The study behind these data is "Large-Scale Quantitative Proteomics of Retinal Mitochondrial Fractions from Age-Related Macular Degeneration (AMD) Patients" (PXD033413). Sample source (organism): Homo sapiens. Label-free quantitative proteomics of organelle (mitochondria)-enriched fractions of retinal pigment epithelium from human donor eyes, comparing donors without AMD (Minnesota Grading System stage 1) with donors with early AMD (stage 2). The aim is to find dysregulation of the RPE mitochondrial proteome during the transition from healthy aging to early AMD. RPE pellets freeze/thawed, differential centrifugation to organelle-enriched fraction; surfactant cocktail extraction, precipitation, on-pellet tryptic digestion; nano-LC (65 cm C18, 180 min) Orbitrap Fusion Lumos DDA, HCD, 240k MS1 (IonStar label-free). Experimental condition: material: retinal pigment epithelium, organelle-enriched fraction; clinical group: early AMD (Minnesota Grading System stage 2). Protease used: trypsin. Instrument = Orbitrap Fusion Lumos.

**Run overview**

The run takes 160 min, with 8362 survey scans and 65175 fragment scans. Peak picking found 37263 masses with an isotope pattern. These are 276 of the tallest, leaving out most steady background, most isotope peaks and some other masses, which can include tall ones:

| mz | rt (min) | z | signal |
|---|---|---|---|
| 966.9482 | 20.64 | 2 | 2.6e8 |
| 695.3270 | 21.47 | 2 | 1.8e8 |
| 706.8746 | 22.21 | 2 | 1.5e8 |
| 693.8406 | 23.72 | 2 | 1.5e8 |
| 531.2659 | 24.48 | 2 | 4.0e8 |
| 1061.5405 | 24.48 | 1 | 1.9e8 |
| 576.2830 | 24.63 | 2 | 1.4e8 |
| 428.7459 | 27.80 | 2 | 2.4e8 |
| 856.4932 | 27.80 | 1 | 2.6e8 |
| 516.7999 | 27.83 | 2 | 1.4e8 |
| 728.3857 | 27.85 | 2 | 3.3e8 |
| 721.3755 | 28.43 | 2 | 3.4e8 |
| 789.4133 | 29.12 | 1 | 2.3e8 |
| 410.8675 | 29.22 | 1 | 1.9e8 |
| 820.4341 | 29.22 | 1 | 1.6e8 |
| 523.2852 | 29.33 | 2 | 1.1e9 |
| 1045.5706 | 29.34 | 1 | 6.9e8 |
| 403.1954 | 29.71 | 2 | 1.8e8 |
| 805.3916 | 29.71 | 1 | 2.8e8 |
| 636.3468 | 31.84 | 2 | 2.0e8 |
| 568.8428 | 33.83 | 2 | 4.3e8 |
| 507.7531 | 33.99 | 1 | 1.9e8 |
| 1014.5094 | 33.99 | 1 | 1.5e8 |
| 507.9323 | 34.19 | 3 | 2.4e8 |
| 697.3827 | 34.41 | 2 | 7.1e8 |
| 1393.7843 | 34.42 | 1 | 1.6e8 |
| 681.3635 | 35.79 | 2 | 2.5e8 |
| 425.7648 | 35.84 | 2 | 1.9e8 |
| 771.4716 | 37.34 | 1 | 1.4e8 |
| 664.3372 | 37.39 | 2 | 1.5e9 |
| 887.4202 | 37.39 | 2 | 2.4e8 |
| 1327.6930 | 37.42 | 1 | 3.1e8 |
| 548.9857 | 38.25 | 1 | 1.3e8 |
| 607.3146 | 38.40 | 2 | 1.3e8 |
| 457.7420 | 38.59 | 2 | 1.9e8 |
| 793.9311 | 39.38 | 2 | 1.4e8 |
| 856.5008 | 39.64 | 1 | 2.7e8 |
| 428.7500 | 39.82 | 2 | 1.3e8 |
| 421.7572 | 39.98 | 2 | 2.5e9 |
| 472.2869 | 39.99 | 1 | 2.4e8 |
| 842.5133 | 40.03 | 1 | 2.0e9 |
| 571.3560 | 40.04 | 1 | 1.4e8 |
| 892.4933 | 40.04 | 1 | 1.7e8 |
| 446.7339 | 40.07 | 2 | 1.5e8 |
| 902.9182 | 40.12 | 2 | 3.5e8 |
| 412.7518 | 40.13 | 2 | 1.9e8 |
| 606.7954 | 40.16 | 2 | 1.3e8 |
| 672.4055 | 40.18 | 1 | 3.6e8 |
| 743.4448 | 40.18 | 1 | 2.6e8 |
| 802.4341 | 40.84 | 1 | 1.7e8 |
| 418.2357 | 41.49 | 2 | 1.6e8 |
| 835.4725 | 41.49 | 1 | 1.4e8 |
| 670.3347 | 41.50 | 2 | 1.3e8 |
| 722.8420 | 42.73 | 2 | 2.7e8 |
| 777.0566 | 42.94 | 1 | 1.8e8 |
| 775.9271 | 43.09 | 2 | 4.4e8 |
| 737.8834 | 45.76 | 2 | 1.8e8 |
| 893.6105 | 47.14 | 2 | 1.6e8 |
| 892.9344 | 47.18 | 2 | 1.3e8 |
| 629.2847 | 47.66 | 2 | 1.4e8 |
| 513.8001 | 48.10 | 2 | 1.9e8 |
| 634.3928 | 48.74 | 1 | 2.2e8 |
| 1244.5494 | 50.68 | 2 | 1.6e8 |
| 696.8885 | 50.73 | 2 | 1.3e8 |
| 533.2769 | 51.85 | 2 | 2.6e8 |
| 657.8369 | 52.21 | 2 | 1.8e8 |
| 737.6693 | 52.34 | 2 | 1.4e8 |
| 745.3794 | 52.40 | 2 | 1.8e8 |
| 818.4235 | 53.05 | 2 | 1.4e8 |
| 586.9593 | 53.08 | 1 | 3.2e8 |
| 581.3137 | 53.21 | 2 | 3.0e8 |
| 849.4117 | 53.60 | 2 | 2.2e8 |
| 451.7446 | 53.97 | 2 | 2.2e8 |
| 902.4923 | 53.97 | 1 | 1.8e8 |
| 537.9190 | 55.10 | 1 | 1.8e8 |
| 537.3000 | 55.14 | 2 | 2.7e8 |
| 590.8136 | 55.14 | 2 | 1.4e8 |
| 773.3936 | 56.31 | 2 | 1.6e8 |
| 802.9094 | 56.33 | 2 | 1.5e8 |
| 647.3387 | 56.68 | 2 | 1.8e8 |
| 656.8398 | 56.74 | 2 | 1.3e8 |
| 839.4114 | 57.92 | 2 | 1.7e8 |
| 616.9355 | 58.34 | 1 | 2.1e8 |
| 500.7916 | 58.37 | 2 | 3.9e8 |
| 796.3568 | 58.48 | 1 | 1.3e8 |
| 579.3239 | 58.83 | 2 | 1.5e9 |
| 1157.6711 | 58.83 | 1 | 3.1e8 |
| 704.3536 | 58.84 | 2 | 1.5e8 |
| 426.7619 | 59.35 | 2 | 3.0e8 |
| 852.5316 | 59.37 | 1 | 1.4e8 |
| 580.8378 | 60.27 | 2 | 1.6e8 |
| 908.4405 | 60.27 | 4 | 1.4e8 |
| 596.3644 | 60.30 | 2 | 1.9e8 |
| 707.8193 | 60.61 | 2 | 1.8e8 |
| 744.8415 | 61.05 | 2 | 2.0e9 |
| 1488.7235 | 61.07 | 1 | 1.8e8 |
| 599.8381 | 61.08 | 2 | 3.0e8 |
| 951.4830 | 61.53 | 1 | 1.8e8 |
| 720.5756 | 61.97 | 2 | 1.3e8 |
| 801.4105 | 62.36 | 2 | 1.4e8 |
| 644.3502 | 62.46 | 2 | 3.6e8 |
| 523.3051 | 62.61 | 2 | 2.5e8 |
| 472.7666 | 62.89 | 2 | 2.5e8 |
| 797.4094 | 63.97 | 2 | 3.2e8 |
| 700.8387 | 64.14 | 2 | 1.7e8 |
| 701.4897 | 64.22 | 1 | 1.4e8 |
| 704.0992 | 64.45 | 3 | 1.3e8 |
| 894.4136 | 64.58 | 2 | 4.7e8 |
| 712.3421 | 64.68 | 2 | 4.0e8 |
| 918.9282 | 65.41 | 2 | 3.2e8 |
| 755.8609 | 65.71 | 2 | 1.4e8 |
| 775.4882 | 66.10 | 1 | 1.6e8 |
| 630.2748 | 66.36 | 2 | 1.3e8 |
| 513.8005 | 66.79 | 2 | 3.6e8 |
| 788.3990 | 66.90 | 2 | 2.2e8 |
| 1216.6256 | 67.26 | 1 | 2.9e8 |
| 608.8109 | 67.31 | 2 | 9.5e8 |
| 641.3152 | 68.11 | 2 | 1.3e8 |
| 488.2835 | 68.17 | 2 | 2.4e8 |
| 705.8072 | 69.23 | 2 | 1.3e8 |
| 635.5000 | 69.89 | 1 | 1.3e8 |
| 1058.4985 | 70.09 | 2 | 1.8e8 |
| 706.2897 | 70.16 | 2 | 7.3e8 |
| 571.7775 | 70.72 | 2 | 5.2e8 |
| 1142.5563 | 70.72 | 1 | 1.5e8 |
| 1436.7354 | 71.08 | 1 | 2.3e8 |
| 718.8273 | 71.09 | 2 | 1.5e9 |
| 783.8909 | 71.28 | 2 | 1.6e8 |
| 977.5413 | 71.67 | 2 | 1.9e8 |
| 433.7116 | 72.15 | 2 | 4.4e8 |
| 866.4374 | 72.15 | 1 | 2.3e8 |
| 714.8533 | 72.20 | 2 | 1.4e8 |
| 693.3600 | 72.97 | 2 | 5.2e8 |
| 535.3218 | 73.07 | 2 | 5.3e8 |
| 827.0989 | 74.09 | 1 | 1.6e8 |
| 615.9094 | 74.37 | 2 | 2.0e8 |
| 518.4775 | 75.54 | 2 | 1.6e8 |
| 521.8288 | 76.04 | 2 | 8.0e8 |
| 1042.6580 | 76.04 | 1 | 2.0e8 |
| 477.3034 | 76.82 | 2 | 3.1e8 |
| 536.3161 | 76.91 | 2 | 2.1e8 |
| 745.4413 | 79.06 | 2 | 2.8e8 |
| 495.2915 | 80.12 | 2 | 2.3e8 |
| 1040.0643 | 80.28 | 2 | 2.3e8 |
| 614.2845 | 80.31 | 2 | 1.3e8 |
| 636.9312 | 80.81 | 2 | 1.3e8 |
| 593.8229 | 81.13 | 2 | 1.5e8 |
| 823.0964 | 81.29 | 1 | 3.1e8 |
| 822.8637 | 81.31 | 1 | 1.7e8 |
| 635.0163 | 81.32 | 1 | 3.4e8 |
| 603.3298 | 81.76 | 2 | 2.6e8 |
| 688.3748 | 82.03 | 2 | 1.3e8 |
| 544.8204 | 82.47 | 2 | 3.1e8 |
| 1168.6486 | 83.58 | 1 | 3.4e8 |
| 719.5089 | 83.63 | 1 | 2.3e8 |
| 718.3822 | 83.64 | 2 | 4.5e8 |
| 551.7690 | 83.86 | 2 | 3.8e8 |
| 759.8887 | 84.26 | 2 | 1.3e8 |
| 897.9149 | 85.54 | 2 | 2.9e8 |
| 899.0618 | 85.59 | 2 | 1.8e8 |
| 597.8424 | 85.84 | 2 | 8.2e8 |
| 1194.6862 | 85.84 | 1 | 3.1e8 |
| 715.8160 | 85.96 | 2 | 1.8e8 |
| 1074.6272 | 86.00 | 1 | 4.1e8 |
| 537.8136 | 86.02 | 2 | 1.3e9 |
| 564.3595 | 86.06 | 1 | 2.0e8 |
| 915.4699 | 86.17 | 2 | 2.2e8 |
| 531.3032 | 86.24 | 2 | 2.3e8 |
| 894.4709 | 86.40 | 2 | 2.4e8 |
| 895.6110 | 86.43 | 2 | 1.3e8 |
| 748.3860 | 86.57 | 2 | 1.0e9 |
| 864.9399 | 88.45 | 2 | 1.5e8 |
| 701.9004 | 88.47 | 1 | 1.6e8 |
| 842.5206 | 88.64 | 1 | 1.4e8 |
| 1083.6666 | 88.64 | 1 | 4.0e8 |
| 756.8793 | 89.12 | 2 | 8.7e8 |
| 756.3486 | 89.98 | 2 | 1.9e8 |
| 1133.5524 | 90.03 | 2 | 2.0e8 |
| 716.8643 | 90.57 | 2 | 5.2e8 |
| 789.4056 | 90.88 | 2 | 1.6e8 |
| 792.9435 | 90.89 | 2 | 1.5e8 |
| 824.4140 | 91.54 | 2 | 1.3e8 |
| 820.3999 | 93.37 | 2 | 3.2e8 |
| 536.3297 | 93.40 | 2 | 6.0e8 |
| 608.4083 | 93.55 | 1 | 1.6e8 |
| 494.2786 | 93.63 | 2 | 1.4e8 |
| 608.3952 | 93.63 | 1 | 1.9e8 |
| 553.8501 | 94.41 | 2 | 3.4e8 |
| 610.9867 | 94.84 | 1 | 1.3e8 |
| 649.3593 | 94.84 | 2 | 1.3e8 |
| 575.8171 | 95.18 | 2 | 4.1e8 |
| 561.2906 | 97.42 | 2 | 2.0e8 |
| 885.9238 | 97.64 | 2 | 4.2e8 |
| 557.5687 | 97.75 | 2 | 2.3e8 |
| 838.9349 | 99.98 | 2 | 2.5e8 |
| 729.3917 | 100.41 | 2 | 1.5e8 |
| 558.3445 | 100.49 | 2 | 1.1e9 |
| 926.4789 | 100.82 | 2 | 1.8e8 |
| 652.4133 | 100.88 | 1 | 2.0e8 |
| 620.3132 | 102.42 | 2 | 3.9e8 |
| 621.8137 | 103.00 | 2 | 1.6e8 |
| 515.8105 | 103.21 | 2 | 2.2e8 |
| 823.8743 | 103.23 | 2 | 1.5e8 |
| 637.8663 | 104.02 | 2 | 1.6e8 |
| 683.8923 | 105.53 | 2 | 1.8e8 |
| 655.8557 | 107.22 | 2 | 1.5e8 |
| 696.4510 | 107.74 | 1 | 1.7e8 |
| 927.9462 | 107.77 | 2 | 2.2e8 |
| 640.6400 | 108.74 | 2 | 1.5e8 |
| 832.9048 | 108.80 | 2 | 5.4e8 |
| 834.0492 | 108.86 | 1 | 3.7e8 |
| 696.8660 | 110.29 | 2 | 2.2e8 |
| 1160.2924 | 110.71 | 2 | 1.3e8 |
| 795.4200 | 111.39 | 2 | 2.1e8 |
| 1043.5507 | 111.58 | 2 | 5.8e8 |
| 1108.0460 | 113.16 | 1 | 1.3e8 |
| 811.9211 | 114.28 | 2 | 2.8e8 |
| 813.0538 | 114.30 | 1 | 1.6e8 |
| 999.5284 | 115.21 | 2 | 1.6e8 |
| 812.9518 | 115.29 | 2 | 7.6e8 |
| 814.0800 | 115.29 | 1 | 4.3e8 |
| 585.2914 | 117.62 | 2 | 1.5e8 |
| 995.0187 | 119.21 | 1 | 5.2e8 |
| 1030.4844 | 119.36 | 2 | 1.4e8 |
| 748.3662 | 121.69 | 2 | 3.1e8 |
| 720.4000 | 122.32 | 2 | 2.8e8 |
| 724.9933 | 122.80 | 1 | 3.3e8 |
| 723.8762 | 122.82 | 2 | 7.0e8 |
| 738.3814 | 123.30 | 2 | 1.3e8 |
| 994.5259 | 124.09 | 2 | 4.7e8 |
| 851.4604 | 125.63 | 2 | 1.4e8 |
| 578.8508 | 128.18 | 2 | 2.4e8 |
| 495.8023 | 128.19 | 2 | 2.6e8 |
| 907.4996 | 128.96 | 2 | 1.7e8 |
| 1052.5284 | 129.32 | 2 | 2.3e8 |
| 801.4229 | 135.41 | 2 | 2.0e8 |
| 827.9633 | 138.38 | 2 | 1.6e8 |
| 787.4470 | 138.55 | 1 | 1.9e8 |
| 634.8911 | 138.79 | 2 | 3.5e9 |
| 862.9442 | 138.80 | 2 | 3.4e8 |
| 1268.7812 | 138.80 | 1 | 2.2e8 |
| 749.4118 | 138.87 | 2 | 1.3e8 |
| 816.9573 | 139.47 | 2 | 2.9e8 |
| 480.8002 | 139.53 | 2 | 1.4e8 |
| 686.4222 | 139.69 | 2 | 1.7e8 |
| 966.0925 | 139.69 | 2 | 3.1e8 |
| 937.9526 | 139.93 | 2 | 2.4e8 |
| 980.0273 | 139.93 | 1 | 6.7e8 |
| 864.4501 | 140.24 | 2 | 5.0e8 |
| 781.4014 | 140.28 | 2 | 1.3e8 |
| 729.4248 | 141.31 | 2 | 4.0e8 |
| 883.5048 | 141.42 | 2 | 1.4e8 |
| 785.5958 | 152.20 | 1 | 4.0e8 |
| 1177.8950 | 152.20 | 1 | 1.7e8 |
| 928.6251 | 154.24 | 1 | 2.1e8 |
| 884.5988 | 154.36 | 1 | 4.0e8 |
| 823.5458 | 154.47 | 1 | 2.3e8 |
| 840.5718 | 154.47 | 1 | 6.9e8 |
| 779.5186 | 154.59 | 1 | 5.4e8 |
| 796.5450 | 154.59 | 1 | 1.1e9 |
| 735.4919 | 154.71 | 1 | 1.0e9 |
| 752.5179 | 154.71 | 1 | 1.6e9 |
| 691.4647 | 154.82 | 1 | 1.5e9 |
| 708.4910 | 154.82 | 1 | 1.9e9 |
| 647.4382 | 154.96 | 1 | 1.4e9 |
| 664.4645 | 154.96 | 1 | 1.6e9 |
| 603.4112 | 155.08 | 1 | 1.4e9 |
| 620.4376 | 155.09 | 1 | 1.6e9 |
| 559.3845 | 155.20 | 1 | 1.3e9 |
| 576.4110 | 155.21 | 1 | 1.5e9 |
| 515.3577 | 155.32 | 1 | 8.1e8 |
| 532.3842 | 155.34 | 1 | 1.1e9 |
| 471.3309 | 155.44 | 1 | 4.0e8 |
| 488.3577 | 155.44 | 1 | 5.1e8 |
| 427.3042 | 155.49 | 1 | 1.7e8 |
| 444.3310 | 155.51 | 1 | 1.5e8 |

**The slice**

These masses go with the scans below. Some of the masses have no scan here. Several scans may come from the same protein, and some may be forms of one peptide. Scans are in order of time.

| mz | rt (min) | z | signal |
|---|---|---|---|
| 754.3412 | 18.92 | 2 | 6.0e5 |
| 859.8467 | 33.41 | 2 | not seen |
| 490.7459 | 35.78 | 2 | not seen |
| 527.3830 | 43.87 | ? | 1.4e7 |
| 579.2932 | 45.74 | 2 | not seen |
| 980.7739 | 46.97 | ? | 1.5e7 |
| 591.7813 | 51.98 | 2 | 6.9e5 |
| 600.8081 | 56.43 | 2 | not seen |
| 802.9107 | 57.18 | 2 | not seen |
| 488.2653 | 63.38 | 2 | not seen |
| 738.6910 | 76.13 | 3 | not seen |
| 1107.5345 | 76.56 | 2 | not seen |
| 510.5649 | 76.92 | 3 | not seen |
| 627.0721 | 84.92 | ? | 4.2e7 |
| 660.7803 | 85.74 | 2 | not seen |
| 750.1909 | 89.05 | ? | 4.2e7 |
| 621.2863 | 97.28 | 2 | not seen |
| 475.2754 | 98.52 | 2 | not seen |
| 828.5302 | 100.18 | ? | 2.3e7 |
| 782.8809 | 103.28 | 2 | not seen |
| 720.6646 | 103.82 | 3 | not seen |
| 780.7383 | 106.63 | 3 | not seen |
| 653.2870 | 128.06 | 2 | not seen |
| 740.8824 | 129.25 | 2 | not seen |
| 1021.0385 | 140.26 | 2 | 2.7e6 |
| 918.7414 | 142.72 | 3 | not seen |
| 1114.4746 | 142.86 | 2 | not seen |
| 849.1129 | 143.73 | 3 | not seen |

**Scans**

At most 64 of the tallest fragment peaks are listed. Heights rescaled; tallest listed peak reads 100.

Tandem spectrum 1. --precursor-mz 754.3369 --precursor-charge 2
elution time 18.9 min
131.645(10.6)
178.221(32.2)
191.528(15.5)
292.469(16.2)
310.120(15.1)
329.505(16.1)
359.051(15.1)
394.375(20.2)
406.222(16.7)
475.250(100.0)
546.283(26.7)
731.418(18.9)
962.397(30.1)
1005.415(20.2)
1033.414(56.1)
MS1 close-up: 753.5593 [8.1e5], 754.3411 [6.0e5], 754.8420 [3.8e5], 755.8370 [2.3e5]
Peaks accounted for: y(5) (475.250) | y(6) +A (546.283) | b(3) +HGD (310.120) | b(9) (962.397) | b(10) +A (1033.414)
Likeliest peptide: HGDIQC(cam)GGHAPGSSK [uncertain]
Source protein: Plexin-B2 (PLXNB2, O15031), if the peptide is right

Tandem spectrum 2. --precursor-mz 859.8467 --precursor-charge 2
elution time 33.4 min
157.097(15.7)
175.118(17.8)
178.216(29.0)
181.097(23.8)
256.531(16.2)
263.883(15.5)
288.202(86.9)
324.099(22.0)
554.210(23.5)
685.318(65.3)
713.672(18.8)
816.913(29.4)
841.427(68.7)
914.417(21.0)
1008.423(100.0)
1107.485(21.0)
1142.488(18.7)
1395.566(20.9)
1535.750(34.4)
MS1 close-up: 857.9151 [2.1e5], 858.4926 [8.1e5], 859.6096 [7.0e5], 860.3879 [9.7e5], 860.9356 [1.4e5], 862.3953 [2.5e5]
Peaks accounted for: y(4) (554.210) | y(8) (1008.423) | y(9) +V (1107.485) | b(2) +YC(cam) (324.099)
Likeliest peptide: YC(cam)NSSVPDLEHC(cam)HT [probable]
Source protein: Leucine-rich repeat transmembrane protein FLRT2 (FLRT2, O43155)

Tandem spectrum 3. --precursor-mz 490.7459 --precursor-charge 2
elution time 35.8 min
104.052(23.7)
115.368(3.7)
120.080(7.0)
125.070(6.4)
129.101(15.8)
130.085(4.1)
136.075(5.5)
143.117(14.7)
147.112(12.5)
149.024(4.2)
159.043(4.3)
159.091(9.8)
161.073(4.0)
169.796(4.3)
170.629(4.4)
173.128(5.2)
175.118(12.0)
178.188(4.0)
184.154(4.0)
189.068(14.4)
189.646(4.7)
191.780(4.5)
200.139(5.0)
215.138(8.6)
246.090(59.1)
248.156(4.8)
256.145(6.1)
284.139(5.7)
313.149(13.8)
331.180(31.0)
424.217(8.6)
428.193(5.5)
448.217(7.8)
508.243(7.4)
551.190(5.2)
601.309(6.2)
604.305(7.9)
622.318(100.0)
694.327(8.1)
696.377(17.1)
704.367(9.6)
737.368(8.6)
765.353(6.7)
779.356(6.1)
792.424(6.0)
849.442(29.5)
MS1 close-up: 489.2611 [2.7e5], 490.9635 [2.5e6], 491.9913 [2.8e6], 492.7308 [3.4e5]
Peaks accounted for: y(1) +K (147.112) | y(3) +NY (424.217) | y(5) +PT (622.318) | y(7) +GI (792.424) | y(8) +G (849.442) | b(2) +MG (189.068) | b(3) +G (246.090) | y(1)-H2O (129.101) | y(1)-NH3 (130.085) | y(4)-NH3 (508.243) | y(5)-H2O (604.305) | a(2) (161.073) | PTN internal (313.149) | imm. M (104.052) | imm. Y (136.075)
Likeliest peptide: MGGIPTNYK [secure]
Source protein: Succinate dehydrogenase [ubiquinone] flavoprotein subunit, mitochondrial (SDHA, P31040)

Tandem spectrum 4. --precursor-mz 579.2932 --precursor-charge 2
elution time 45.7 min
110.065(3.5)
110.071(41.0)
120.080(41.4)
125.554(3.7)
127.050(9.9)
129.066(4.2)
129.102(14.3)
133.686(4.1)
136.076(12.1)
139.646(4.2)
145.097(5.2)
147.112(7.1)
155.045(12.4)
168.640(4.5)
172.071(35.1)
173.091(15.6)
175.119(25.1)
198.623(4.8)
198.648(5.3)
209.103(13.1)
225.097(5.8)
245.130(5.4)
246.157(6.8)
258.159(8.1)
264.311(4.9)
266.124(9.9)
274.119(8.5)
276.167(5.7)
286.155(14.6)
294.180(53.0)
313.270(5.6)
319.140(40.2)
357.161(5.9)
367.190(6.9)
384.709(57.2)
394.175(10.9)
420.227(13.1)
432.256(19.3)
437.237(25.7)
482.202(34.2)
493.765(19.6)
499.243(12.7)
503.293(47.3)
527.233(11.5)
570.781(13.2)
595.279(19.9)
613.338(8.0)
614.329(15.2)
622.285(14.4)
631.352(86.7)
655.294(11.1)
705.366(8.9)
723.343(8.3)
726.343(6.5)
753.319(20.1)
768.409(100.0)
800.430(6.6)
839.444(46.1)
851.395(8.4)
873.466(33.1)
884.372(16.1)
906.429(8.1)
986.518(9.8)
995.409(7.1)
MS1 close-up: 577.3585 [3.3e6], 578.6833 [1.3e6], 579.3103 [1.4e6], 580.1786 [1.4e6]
Peaks accounted for: y(1) +R (175.119) | y(2) +A (246.157) | y(4) +SV (432.256) | y(5) +A (503.293) | y(6) +Q (631.352) | y(7) +H (768.409) | y(7) 2+ (384.709) | y(8) +A (839.444) | y(8) 2+ (420.227) | y(9) +F (986.518) | y(9) 2+ (493.765) | b(2) +GN (172.071) | b(3) +F (319.140) | b(5) +AH (527.233) | b(6) +Q (655.294) | y(6)-H2O (613.338) | y(6)-NH3 (614.329) | b(2)-NH3 (155.045) | a(5) (499.243) | prec-NH3 2+ (570.781) | AH internal (209.103) | HQ internal (266.124) | imm. H (110.071) | imm. F (120.080)
Likeliest peptide: GNFAHQASVAR [secure]
Source protein: Tripeptidyl-peptidase 1 (TPP1, O14773)

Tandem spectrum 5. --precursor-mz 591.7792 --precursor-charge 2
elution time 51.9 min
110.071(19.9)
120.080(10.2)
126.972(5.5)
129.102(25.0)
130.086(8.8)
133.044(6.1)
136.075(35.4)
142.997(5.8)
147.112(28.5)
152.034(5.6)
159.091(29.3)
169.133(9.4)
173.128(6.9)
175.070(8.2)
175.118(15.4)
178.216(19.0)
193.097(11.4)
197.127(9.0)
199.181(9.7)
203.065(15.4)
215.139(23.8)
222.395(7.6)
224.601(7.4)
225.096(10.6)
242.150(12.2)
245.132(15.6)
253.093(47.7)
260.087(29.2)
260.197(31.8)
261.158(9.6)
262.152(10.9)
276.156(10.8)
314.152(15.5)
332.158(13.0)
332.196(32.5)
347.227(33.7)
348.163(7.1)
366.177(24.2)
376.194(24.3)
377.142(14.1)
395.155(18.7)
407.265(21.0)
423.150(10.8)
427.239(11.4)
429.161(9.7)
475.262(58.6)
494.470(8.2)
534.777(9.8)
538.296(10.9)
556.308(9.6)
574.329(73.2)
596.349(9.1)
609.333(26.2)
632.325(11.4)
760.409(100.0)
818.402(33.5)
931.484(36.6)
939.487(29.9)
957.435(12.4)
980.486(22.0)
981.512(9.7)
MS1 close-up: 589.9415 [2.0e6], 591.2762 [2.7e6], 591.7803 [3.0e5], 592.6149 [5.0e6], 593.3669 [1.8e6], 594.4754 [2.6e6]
Peaks accounted for: y(1) +R (175.118) | y(3) +SN (376.194) | y(4) +V (475.262) | y(5) +V (574.329) | y(6) +W (760.409) | y(8) +GY (980.486) | b(2) +SD (203.065) | b(3) +G (260.087) | b(4) +Y (423.150) | a(2) (175.070) | a(4) (395.155) | imm. Y (136.075) | imm. W (159.091)
Likeliest peptide: SDGYWVVSNR [secure]
Source protein: Tripeptidyl-peptidase 1 (TPP1, O14773)

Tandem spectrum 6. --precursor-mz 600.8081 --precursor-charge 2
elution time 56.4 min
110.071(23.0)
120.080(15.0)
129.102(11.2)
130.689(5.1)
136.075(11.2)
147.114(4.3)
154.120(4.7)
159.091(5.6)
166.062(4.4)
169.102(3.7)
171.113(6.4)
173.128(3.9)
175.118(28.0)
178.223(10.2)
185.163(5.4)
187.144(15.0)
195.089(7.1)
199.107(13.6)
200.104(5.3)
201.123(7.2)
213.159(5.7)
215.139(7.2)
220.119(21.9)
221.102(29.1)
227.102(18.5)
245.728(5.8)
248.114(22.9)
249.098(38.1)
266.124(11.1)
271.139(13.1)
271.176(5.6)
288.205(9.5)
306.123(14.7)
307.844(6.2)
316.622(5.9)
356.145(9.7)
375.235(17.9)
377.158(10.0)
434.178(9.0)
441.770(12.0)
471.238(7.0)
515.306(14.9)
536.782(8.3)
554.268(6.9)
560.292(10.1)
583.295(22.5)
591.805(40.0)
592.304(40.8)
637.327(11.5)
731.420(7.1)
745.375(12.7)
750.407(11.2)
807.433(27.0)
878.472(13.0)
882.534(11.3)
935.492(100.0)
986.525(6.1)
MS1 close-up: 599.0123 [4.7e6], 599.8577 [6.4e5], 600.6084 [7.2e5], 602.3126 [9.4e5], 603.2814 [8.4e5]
Peaks accounted for: y(1) +R (175.118) | y(3) +VT (375.235) | y(5) +FD (637.327) | y(6) +L (750.407) | y(7) +G (807.433) | y(8) +A (878.472) | y(9) +G (935.492) | y(10) 2+ +H (536.782) | b(2) +QH (266.124) | b(2)-H2O (248.114) | b(2)-NH3 (249.098) | b(4)-NH3 (377.158) | b(5)-NH3 (434.178) | prec-H2O 2+ (591.805) | GL internal (171.113) | VT-CO internal (173.128) | HG internal (195.089) | VT internal (201.123) | imm. H (110.071) | imm. F (120.080) | prec-H2O 2+ 13C (592.304)
Likeliest peptide: QHGAGLFDVTR [secure]
Source protein: Tripeptidyl-peptidase 1 (TPP1, O14773)

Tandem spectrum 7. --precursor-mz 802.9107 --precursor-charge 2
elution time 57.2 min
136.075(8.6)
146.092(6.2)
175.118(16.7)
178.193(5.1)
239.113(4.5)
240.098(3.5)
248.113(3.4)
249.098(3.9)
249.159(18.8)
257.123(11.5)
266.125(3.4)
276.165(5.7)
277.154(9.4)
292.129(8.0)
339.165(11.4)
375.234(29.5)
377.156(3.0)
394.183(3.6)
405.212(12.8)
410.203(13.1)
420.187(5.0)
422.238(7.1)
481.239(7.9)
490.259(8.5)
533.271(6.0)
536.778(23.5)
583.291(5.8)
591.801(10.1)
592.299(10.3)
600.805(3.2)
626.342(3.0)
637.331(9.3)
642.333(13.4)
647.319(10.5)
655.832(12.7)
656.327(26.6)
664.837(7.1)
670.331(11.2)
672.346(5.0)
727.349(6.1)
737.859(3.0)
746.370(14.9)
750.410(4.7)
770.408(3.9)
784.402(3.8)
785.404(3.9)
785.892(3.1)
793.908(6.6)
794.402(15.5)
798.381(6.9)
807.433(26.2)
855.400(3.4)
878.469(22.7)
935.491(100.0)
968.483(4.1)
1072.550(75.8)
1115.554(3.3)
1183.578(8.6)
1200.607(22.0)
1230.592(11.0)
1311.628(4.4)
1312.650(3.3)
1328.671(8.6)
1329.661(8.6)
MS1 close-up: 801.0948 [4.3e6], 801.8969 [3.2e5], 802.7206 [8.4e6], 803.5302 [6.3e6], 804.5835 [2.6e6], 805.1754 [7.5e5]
Compared with scan 6, the neutral mass is about 404.21 Da heavier. Shared peaks include scan 6's y(1), y(3), y(5), y(6), y(7), y(8), y(9) and y(10) 2+. Shifted by that mass: that scan's b(2) to 670.331 (b(5) here).
Peaks accounted for: y(1) +R (175.118) | y(2) +T (276.165) | y(3) +V (375.234) | y(4) +D (490.259) | y(5) +F (637.331) | y(6) +L (750.410) | y(7) +G (807.433) | y(8) +A (878.469) | y(9) +G (935.491) | y(10) +H (1072.550) | y(10) 2+ (536.778) | y(11) +Q (1200.607) | y(11) 2+ (600.805) | y(12) +Q (1328.671) | y(12) 2+ (664.837) | y(13) 2+ +Y (746.370) | b(2) +LY (277.154) | b(3) +Q (405.212) | b(4) +Q (533.271) | b(5) +H (670.331) | b(6) +G (727.349) | b(7) +A (798.381) | b(8) +G (855.400) | b(9) +L (968.483) | b(10) +F (1115.554) | b(11) +D (1230.592) | b(12) +V (1329.661) | y(11)-NH3 (1183.578) | y(11)-H2O 2+ (591.801) | y(11)-NH3 2+ (592.299) | y(12)-H2O 2+ (655.832) | y(13)-NH3 2+ (737.859) | b(12)-H2O (1311.628) | b(12)-H2O 2+ (656.327) | a(2) (249.159) | a(5) (642.333) | prec-H2O 2+ (793.908) | prec-NH3 2+ (794.402) | QQ internal (257.123) | QH internal (266.125) | YQ internal (292.129) | QQH internal (394.183) | YQQ internal (420.187) | imm. Y (136.075)
Likeliest peptide: LYQQHGAGLFDVTR [secure]
Source protein: Tripeptidyl-peptidase 1 (TPP1, O14773)

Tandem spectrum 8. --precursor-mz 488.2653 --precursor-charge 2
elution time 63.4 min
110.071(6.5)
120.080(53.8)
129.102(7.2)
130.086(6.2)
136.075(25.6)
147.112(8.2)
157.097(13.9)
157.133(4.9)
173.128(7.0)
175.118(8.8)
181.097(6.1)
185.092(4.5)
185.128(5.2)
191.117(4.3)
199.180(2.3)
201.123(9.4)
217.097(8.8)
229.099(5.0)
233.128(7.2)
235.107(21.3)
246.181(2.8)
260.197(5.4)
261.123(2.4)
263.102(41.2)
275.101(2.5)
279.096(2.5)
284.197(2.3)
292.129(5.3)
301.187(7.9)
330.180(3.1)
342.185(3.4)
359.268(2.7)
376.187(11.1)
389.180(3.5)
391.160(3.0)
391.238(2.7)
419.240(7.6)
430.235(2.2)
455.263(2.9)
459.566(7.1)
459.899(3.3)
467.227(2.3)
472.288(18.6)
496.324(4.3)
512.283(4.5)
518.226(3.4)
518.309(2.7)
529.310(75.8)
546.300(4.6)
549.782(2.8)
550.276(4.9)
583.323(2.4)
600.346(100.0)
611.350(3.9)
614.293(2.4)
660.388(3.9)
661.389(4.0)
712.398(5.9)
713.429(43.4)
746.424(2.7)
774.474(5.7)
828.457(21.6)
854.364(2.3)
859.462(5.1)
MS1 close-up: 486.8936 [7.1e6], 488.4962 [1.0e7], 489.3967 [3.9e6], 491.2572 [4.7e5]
Peaks accounted for: y(1) +R (175.118) | y(4) +PSI (472.288) | y(5) +G (529.310) | y(6) +A (600.346) | y(7) +I (713.429) | y(8) +D (828.457) | b(2) +FD (263.102) | b(3) +I (376.187) | y(4)-NH3 (455.263) | y(5)-NH3 (512.283) | y(6)-NH3 (583.323) | a(2) (235.107) | PS-CO internal (157.097) | IA-CO internal (157.133) | SI-CO internal (173.128) | PS internal (185.092) | IA internal (185.128) | SI internal (201.123) | imm. F (120.080)
Likeliest peptide: FDIAGPSIR [secure]
Source protein: Non-selective voltage-gated ion channel VDAC1 (VDAC1, P21796)

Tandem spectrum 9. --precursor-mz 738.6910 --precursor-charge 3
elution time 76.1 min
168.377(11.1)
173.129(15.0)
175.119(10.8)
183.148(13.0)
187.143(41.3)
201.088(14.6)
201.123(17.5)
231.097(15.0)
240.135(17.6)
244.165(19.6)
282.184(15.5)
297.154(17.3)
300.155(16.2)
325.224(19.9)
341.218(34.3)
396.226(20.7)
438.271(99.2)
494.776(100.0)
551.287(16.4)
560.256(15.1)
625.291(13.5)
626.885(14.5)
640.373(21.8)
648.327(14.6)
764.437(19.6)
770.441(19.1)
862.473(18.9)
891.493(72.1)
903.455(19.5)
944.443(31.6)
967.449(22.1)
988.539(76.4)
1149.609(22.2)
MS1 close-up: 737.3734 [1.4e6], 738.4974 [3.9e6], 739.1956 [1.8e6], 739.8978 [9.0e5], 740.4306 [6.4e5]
Peaks accounted for: y(2) +PK (244.165) | y(3) +P (341.218) | y(4) +P (438.271) | y(8) (891.493) | y(9) +P (988.539) | y(9) 2+ (494.776) | a(2) (187.143) | TE internal (231.097)
Likeliest peptide: TLTETDLYC(cam)EPPEVQPPPK [probable]
Source protein: Plexin-B2 (PLXNB2, O15031)

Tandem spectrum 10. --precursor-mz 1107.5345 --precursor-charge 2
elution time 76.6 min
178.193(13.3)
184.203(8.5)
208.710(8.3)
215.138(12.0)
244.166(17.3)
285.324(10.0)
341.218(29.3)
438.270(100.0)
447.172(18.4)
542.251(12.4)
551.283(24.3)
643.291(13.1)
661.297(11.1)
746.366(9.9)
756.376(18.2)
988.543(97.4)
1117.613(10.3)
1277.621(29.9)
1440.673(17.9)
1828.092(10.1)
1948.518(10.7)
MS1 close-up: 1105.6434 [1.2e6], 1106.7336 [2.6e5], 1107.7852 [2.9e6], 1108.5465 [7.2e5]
The same neutral mass as scan 9, in a different charge state and at about the same time. The peaks in common include scan 9's y(2), y(3), y(4) and y(9).
Peaks accounted for: y(2) +PK (244.166) | y(3) +P (341.218) | y(4) +P (438.270) | y(9) (988.543) | y(11) +C(cam)E (1277.621) | y(12) +Y (1440.673) | b(2) +TL (215.138) | b(6) (661.297) | b(6)-H2O (643.291) | b(7)-H2O (756.376) | TETD internal (447.172) | PPEVQ internal (551.283)
Likeliest peptide: TLTETDLYC(cam)EPPEVQPPPK [probable]
Source protein: Plexin-B2 (PLXNB2, O15031)

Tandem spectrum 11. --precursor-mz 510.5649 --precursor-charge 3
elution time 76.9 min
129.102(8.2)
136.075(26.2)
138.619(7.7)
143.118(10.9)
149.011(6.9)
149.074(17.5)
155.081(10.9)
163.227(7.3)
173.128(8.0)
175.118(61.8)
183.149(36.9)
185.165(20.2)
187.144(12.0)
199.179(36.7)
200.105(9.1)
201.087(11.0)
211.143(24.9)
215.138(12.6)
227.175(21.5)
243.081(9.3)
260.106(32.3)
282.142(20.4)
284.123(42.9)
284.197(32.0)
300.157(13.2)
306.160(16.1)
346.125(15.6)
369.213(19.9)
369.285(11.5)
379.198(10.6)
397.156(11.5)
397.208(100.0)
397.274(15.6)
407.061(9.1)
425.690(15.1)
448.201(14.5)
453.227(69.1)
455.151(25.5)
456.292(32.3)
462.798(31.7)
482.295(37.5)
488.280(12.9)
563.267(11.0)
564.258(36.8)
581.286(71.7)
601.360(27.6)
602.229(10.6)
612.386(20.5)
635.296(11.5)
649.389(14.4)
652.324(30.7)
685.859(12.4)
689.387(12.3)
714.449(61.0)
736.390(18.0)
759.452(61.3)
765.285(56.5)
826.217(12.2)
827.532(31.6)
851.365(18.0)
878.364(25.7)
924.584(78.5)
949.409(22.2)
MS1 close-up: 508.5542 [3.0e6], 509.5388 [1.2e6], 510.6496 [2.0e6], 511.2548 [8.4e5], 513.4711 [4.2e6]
Peaks accounted for: y(1) +R (175.118) | y(2) +M (306.160) | y(3) +F (453.227) | y(4) +Q (581.286) | y(5) +A (652.324) | b(3) +YFH (448.201) | b(6) +DSD (765.285) | b(7) +L (878.364) | b(8) +A (949.409) | y(4)-NH3 (564.258) | y(5)-NH3 (635.296) | DLA internal (300.157) | HDSD internal (455.151) | imm. Y (136.075)
Likeliest peptide: YFHDSDLAQFMR [secure]
Source protein: Tripeptidyl-peptidase 1 (TPP1, O14773)

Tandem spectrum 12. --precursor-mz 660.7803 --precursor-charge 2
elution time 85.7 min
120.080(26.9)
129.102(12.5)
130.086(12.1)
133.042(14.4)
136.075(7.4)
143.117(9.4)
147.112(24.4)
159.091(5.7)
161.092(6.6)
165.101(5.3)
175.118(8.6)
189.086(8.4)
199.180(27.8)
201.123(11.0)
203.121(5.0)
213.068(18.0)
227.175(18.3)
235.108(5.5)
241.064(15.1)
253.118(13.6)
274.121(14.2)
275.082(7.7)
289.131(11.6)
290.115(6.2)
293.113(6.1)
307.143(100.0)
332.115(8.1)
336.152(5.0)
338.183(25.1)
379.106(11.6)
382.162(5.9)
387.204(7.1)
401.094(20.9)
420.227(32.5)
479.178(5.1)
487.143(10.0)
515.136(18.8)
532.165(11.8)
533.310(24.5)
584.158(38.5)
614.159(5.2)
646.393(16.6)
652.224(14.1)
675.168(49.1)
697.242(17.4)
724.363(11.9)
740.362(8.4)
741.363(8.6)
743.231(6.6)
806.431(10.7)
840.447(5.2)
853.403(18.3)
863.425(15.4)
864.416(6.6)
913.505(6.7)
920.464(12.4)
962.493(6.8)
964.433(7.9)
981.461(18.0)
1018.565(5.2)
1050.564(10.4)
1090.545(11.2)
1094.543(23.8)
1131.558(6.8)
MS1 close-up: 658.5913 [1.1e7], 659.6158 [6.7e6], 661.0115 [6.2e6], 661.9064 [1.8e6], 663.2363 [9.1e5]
Peaks accounted for: y(1) +K (147.112) | y(2) +C(cam) (307.143) | y(3) +I (420.227) | y(4) +L (533.310) | y(5) +L (646.393) | y(6) +C(cam) (806.431) | y(7) +N (920.464) | b(2) +C(pyrocam)P (241.064) | b(3) +C(cam) (401.094) | b(4) +N (515.136) | b(5) +C(cam) (675.168) | y(1)-H2O (129.102) | y(1)-NH3 (130.086) | y(2)-H2O (289.131) | y(2)-NH3 (290.115) | a(2) (213.068) | a(4) (487.143) | C(cam)LL internal (387.204) | PC(cam)NC(cam) internal (532.165) | imm. C(cam) (133.042)
Likeliest peptide: C(pyrocam)PC(cam)NC(cam)LLIC(cam)K [favoured]
Source protein: Type 2 phosphatidylinositol 4,5-bisphosphate 4-phosphatase (PIP4P2, Q8N4L2) (or a close relative), if the peptide is right

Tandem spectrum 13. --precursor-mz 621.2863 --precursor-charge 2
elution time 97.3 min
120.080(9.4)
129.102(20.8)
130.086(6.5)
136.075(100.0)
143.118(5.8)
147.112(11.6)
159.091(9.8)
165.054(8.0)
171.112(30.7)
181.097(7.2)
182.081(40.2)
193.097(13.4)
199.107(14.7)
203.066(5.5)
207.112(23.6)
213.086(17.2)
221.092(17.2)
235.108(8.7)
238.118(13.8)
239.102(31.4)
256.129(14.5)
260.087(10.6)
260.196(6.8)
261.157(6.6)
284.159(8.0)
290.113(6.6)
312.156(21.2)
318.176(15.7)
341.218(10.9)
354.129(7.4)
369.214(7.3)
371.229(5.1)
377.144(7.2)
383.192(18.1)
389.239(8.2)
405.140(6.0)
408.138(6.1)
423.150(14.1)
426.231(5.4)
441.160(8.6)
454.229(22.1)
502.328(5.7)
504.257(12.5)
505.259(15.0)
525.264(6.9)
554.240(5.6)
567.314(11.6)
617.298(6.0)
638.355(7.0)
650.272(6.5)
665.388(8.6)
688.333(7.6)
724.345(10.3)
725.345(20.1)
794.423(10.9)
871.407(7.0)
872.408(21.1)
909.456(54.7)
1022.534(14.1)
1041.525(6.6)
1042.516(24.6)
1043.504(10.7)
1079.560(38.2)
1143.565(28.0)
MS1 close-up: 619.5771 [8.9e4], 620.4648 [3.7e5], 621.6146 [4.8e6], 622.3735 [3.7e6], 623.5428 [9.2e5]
Peaks accounted for: y(1) +Y (182.081) | y(2) +G (239.102) | y(3) +D (354.129) | y(4) +S (441.160) | y(5) +L (554.240) | b(2) +AY (235.108) | b(6) (617.298) | b(7) +A (688.333) | y(2)-H2O (221.092) | y(4)-H2O (423.150) | a(2) (207.112) | SDG internal (260.087) | PDV internal (312.156) | PDVA internal (383.192) | PDVAA internal (454.229) | PDVAAL internal (567.314) | imm. Y (136.075)
Likeliest peptide: AYPDVAALSDGY [secure]
Source protein: Tripeptidyl-peptidase 1 (TPP1, O14773)

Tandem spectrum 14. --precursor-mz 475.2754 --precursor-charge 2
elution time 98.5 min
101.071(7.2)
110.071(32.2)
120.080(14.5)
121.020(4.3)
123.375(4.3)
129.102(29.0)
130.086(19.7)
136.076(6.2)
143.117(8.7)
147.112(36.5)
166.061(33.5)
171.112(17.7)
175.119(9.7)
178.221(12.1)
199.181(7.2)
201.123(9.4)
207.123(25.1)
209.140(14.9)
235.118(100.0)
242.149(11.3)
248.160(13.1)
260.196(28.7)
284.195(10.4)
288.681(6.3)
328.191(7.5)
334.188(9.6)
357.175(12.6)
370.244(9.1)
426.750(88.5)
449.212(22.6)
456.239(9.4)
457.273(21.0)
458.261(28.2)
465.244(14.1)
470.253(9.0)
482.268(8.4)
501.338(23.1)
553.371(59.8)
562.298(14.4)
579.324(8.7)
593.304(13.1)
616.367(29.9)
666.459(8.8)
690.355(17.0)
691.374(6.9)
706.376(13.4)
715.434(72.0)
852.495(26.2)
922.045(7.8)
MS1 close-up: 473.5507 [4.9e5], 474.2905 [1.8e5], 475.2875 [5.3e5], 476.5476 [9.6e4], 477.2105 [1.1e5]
Peaks accounted for: y(1) +K (147.112) | y(2) +L (260.196) | y(4) +IQ (501.338) | y(5) +D (616.367) | y(6) +V (715.434) | y(7) +H (852.495) | y(7) 2+ (426.750) | b(2) +PH (235.118) | b(3) +V (334.188) | b(4) +D (449.212) | b(5) +I (562.298) | b(6) +Q (690.355) | y(1)-H2O (129.102) | y(1)-NH3 (130.086) | y(3)-H2O (370.244) | a(2) (207.123) | IQ internal (242.149) | DIQ internal (357.175) | HVDI internal (465.244) | imm. Q (101.071) | imm. H (110.071)
Likeliest peptide: PHVDIQLK [secure]
Source protein: Isocitrate dehydrogenase [NADP], mitochondrial (IDH2, P48735)

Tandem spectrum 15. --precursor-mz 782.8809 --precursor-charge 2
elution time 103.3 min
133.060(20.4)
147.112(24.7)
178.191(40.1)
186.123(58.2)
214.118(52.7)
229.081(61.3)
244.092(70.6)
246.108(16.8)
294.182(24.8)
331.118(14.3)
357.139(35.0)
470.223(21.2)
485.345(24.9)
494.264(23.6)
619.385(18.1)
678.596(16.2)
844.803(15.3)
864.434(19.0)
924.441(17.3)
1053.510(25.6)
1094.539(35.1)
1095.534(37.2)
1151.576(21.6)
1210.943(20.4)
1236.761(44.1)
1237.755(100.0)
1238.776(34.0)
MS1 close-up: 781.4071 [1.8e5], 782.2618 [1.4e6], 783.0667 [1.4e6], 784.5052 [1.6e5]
Peaks accounted for: no assignments
Likeliest peptide: unidentified

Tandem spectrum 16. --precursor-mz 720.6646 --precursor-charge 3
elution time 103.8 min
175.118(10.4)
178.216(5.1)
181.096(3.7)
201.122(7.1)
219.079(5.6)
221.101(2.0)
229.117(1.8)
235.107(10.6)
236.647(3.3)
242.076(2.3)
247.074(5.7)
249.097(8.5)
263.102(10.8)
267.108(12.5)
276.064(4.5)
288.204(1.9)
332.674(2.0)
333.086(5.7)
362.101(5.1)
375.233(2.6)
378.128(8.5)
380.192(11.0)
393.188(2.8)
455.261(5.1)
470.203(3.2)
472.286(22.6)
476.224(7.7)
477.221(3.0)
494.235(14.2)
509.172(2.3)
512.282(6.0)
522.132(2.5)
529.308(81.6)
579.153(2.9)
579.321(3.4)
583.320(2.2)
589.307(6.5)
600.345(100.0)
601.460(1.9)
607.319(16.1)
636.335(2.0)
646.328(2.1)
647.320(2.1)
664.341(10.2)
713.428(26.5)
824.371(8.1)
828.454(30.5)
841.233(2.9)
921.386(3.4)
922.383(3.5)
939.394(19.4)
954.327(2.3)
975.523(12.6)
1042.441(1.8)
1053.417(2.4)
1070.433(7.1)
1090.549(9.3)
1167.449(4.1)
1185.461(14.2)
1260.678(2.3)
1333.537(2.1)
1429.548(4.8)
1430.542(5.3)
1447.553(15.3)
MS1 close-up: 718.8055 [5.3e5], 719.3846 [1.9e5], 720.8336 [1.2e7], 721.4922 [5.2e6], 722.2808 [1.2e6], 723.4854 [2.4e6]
Relative to scan 8, the neutral mass is about 1184.46 Da heavier. Recurring here: scan 8's y(1), y(4), y(5), y(6), y(7) and y(8). Moved by the same mass: scan 8's b(2) to 1447.553 (b(12) here).
Peaks accounted for: y(1) +R (175.118) | y(2) +I (288.204) | y(3) +S (375.233) | y(4) +P (472.286) | y(4) 2+ (236.647) | y(5) +G (529.308) | y(6) +A (600.345) | y(7) +I (713.428) | y(8) +D (828.454) | y(9) +F (975.523) | y(10) +D (1090.549) | b(2) +EH (267.108) | b(3) +I (380.192) | b(4) +N (494.235) | b(5) +L (607.319) | b(6) +G (664.341) | b(6) 2+ (332.674) | b(7) +C(cam) (824.371) | b(8) +D (939.394) | b(8) 2+ (470.203) | b(9) +M (1070.433) | b(10) +D (1185.461) | b(12) +FD (1447.553) | y(4)-NH3 (455.261) | y(5)-NH3 (512.282) | y(6)-NH3 (583.320) | b(2)-H2O (249.097) | b(4)-H2O (476.224) | b(5)-H2O (589.307) | b(6)-H2O (646.328) | b(8)-H2O (921.386) | b(9)-NH3 (1053.417) | b(10)-H2O (1167.449) | b(12)-H2O (1429.548) | b(12)-NH3 (1430.542) | a(5) (579.321) | a(9) (1042.441) | SI internal (201.122) | DM-CO internal (219.079) | DI internal (229.117) | DF-CO internal (235.107) | DM internal (247.074) | DF internal (263.102) | C(cam)D internal (276.064) | GC(cam)D internal (333.086) | DMD internal (362.101) | DFD internal (378.128) | DMDF internal (509.172) | C(cam)DMD internal (522.132) | b(8)-H2O 13C (922.383)
Likeliest peptide: EHINLGC(cam)DMDFDIAGPSIR [secure]
Source protein: Non-selective voltage-gated ion channel VDAC1 (VDAC1, P21796)

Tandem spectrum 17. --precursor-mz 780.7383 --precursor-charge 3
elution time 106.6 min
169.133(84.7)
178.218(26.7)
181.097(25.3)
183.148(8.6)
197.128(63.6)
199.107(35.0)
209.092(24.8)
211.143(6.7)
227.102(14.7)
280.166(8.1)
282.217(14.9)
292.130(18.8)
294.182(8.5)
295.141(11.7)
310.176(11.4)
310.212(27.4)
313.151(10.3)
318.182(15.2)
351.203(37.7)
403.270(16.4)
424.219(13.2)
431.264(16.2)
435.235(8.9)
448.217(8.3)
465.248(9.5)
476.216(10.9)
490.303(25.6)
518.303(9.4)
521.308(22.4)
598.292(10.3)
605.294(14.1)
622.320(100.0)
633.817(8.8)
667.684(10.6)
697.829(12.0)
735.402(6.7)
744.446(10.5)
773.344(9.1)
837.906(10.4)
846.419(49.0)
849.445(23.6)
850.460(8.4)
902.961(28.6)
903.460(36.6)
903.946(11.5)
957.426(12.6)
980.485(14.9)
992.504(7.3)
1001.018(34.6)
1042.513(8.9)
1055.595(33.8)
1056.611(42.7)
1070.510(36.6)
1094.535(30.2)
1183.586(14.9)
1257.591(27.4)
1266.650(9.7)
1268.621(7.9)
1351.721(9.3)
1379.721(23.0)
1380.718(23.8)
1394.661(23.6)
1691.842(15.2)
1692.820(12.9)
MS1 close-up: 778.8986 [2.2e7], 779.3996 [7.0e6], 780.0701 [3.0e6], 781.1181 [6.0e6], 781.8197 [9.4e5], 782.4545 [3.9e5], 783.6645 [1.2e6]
Against scan 3, this peptide measures about 1359.72 Da heavier. The peaks in common include scan 3's y(3), y(5) and y(8).
Peaks accounted for: y(2) +YK (310.176) | y(3) +N (424.219) | y(5) +PT (622.320) | y(6) +I (735.402) | y(8) +GG (849.445) | y(9) +M (980.485) | y(10) +N (1094.535) | y(11) +Y (1257.591) | y(12) +H (1394.661) | y(12) 2+ (697.829) | y(15) +PTV (1691.842) | y(15) 2+ (846.419) | y(16) 2+ +L (902.961) | y(18) 2+ +PV (1001.018) | y(18) 3+ (667.684) | b(2) +EP (227.102) | y(5)-NH3 (605.294) | y(15)-NH3 2+ (837.906) | y(18)-NH3 2+ (992.504) | b(2)-H2O (209.092) | b(5)-H2O (518.303) | a(2) (199.107) | PTN-H2O internal (295.141) | IPV internal (310.212) | PTN internal (313.151) | PTVH internal (435.235) | PTNY internal (476.216) | y(16) 2+ 13C (903.460)
Likeliest peptide: EPIPVLPTVHYNMGGIPTNYK [secure]
Source protein: Succinate dehydrogenase [ubiquinone] flavoprotein subunit, mitochondrial (SDHA, P31040)

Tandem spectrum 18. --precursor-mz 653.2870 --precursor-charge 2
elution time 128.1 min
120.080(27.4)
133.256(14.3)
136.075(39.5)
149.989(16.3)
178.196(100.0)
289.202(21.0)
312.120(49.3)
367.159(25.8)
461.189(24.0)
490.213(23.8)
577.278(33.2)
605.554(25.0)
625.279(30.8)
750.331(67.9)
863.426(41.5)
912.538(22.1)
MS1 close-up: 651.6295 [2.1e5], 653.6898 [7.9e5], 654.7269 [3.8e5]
Peaks accounted for: y(6) (750.331) | y(7) +L (863.426) | b(3) +(pyro)-QAE (312.120) | y(6)-NH3 2+ (367.159)
Likeliest peptide: (pyro)-QAEMLDDLMEK [probable]
Source protein: Adenylate kinase 2, mitochondrial (AK2, P54819)

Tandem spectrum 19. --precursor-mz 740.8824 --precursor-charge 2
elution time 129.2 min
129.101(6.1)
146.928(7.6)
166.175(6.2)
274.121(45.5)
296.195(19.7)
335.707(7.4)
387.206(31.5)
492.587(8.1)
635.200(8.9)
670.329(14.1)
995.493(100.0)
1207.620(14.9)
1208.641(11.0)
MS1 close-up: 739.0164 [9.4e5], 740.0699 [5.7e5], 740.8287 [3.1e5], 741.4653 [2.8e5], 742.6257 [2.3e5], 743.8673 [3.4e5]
Peaks accounted for: y(5) (670.329) | y(8) +PLD (995.493) | b(2) +IC(cam) (274.121) | b(3) +L (387.206)
Likeliest peptide: IC(cam)LVPLDAFNYR [probable]
Source protein: Leucine-rich repeat transmembrane protein FLRT2 (FLRT2, O43155)

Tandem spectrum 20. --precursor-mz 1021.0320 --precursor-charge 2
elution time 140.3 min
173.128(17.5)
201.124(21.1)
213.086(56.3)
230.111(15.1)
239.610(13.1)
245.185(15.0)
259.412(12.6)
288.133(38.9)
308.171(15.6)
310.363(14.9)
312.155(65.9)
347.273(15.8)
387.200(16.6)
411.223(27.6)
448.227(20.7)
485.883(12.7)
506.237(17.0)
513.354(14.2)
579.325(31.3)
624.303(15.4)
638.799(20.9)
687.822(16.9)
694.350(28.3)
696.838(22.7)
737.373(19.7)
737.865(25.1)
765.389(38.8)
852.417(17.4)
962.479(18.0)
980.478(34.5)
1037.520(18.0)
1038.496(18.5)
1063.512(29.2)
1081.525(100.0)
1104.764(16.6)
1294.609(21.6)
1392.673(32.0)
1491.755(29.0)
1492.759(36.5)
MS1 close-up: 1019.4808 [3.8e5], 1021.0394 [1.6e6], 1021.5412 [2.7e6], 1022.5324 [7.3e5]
Peaks accounted for: y(2) +IL (245.185) | b(3) +GIH (308.171) | b(6) +SAI (579.325) | b(7) +D (694.350) | b(8) +A (765.389) | b(9) +S (852.417) | b(10) +Q (980.478) | b(11) +T (1081.525) | b(14) +PDV (1392.673) | b(14) 2+ (696.838) | b(5)-H2O (448.227) | b(11)-H2O (1063.512) | b(15)-H2O 2+ (737.373) | b(15)-NH3 2+ (737.865) | SI-CO internal (173.128) | SI internal (201.124) | PD internal (213.086) | QT internal (230.111) | PDV internal (312.155) | PDVV internal (411.223)
Likeliest peptide: GIHSAIDASQTPDVVFASIL [secure]
Source protein: Adenylate kinase 2, mitochondrial (AK2, P54819)

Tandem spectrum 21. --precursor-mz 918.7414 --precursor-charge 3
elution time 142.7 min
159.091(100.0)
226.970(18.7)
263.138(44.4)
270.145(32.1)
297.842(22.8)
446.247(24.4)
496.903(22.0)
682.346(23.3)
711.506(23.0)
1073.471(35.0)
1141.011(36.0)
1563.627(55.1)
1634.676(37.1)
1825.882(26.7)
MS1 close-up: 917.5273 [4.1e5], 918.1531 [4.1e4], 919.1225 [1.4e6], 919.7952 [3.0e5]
Peaks accounted for: y(6) (682.346) | y(9) +EMM (1073.471) | y(13) (1563.627) | y(14) +A (1634.676) | b(3)-H2O (270.145) | imm. W (159.091)
Likeliest peptide: SSLWPMTFGLAC(cam)C(cam)AVEMMHMAAPR [uncertain]
Source protein: NADH dehydrogenase [ubiquinone] iron-sulfur protein 7, mitochondrial (NDUFS7, O75251), if the peptide is right

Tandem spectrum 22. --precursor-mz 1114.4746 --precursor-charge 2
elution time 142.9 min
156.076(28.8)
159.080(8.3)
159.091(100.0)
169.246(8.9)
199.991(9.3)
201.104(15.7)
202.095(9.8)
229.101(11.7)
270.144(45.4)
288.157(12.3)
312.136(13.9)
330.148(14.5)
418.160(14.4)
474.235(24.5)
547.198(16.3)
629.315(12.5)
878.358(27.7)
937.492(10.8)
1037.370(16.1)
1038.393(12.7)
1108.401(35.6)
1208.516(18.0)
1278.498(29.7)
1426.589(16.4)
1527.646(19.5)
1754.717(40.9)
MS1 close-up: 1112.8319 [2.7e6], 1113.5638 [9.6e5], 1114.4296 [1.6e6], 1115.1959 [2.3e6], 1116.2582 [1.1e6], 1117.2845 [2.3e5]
Peaks accounted for: y(1) +H (156.076) | y(3) +MM (418.160) | y(4) +E (547.198) | y(8) (1037.370) | y(9) +A (1108.401) | y(11) +GL (1278.498) | y(15) (1754.717) | b(3) +SSL (288.157) | b(4) +W (474.235) | b(3)-H2O (270.144) | PM-CO internal (201.104) | PM internal (229.101) | PMT-H2O internal (312.136) | PMT internal (330.148) | imm. W (159.091)
Likeliest peptide: SSLWPMTFGLAC(cam)C(cam)AVEMMH [probable]
Source protein: NADH dehydrogenase [ubiquinone] iron-sulfur protein 7, mitochondrial (NDUFS7, O75251)

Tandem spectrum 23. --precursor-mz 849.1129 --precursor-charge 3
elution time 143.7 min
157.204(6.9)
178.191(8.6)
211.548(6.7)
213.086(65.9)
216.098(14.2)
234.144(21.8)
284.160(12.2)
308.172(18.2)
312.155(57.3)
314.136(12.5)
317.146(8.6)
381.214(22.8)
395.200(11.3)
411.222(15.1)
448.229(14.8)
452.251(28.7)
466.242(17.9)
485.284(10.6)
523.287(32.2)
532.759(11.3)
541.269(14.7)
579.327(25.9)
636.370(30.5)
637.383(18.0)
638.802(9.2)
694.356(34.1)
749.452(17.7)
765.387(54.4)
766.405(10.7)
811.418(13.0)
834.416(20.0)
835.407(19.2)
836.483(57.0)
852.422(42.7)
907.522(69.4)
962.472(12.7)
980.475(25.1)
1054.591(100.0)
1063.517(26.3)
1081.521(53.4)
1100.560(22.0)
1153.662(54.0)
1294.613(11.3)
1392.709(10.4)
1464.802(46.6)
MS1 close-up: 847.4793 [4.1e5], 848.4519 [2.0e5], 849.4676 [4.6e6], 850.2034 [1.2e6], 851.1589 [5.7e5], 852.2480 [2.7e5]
Against scan 20, this peptide measures about 504.27 Da heavier. Shared peaks include that scan's b(3), b(6), b(7), b(8), b(9), b(10) and b(11). Moved by the same mass: that scan's y(2) to 749.452 (y(7) here).
Peaks accounted for: y(2) +SK (234.144) | y(3) +F (381.214) | y(4) +A (452.251) | y(5) +A (523.287) | y(6) +L (636.370) | y(7) +I (749.452) | y(8) +S (836.483) | y(9) +A (907.522) | y(10) +F (1054.591) | y(11) +V (1153.662) | y(14) +PDV (1464.802) | b(3) +GIH (308.172) | b(4) +S (395.200) | b(5) +A (466.242) | b(6) +I (579.327) | b(7) +D (694.356) | b(8) +A (765.387) | b(9) +S (852.422) | b(10) +Q (980.475) | b(11) +T (1081.521) | b(11) 2+ (541.269) | b(5)-H2O (448.229) | b(9)-H2O (834.416) | b(10)-H2O (962.472) | b(11)-H2O (1063.517) | b(11)-NH3 2+ (532.759) | b(13)-NH3 2+ (638.802) | PD internal (213.086) | SQ internal (216.098) | PDV internal (312.155) | TPD internal (314.136) | SQT internal (317.146) | PDVV internal (411.222)
Likeliest peptide: GIHSAIDASQTPDVVFASILAAFSK [secure]
Source protein: Adenylate kinase 2, mitochondrial (AK2, P54819)

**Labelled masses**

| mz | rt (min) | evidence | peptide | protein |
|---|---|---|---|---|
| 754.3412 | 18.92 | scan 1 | HGDIQC(cam)GGHAPGSSK (uncertain) | PLXNB2, if the peptide is right |
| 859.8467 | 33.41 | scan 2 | YC(cam)NSSVPDLEHC(cam)HT | FLRT2 |
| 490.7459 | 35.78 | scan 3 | MGGIPTNYK | SDHA |
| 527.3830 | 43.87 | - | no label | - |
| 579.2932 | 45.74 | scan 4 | GNFAHQASVAR | TPP1 |
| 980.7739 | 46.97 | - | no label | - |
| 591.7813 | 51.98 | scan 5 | SDGYWVVSNR | TPP1 |
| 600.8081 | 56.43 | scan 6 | QHGAGLFDVTR | TPP1 |
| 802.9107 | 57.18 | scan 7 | LYQQHGAGLFDVTR | TPP1 |
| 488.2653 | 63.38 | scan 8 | FDIAGPSIR | VDAC1 |
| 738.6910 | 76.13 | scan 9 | TLTETDLYC(cam)EPPEVQPPPK | PLXNB2 |
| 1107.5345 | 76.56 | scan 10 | TLTETDLYC(cam)EPPEVQPPPK | PLXNB2 |
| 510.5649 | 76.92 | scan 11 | YFHDSDLAQFMR | TPP1 |
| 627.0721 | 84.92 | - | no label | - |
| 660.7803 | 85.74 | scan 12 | C(pyrocam)PC(cam)NC(cam)LLIC(cam)K (uncertain) | PIP4P2 (or a close relative), if the peptide is right |
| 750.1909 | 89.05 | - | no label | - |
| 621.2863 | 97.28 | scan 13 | AYPDVAALSDGY | TPP1 |
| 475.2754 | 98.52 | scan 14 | PHVDIQLK | IDH2 |
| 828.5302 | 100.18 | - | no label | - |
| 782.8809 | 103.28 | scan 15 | no label | - |
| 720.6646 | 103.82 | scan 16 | EHINLGC(cam)DMDFDIAGPSIR | VDAC1 |
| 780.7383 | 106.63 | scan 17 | EPIPVLPTVHYNMGGIPTNYK | SDHA |
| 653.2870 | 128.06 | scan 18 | (pyro)-QAEMLDDLMEK | AK2 |
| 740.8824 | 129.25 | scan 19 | IC(cam)LVPLDAFNYR | FLRT2 |
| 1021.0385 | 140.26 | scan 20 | GIHSAIDASQTPDVVFASIL | AK2 |
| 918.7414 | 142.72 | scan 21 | SSLWPMTFGLAC(cam)C(cam)AVEMMHMAAPR (uncertain) | NDUFS7, if the peptide is right |
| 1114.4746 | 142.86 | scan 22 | SSLWPMTFGLAC(cam)C(cam)AVEMMH | NDUFS7 |
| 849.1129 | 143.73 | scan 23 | GIHSAIDASQTPDVVFASILAAFSK | AK2 |

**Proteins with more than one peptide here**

- Scans 2 and 19: 2 peptides of Leucine-rich repeat transmembrane protein FLRT2 (FLRT2, O43155). These scans cover residues 491-502 and 647-660 of its 660 residues.
- Scans 3 and 17: 2 peptides of Succinate dehydrogenase [ubiquinone] flavoprotein subunit, mitochondrial (SDHA, P31040). These scans cover residues 398-418 of its 664 residues.
- Scans 4, 5, 6, 7, 11 and 13: 6 peptides of Tripeptidyl-peptidase 1 (TPP1, O14773). These scans cover residues 234-245, 249-259, 448-465 and 507-520 of its 563 residues.
- Scans 8 and 16: 2 peptides of Non-selective voltage-gated ion channel VDAC1 (VDAC1, P21796). These scans cover residues 121-139 of its 283 residues.
- Scans 18, 20 and 23: 3 peptides of Adenylate kinase 2, mitochondrial (AK2, P54819). These scans cover residues 107-117 and 205-229 of its 239 residues.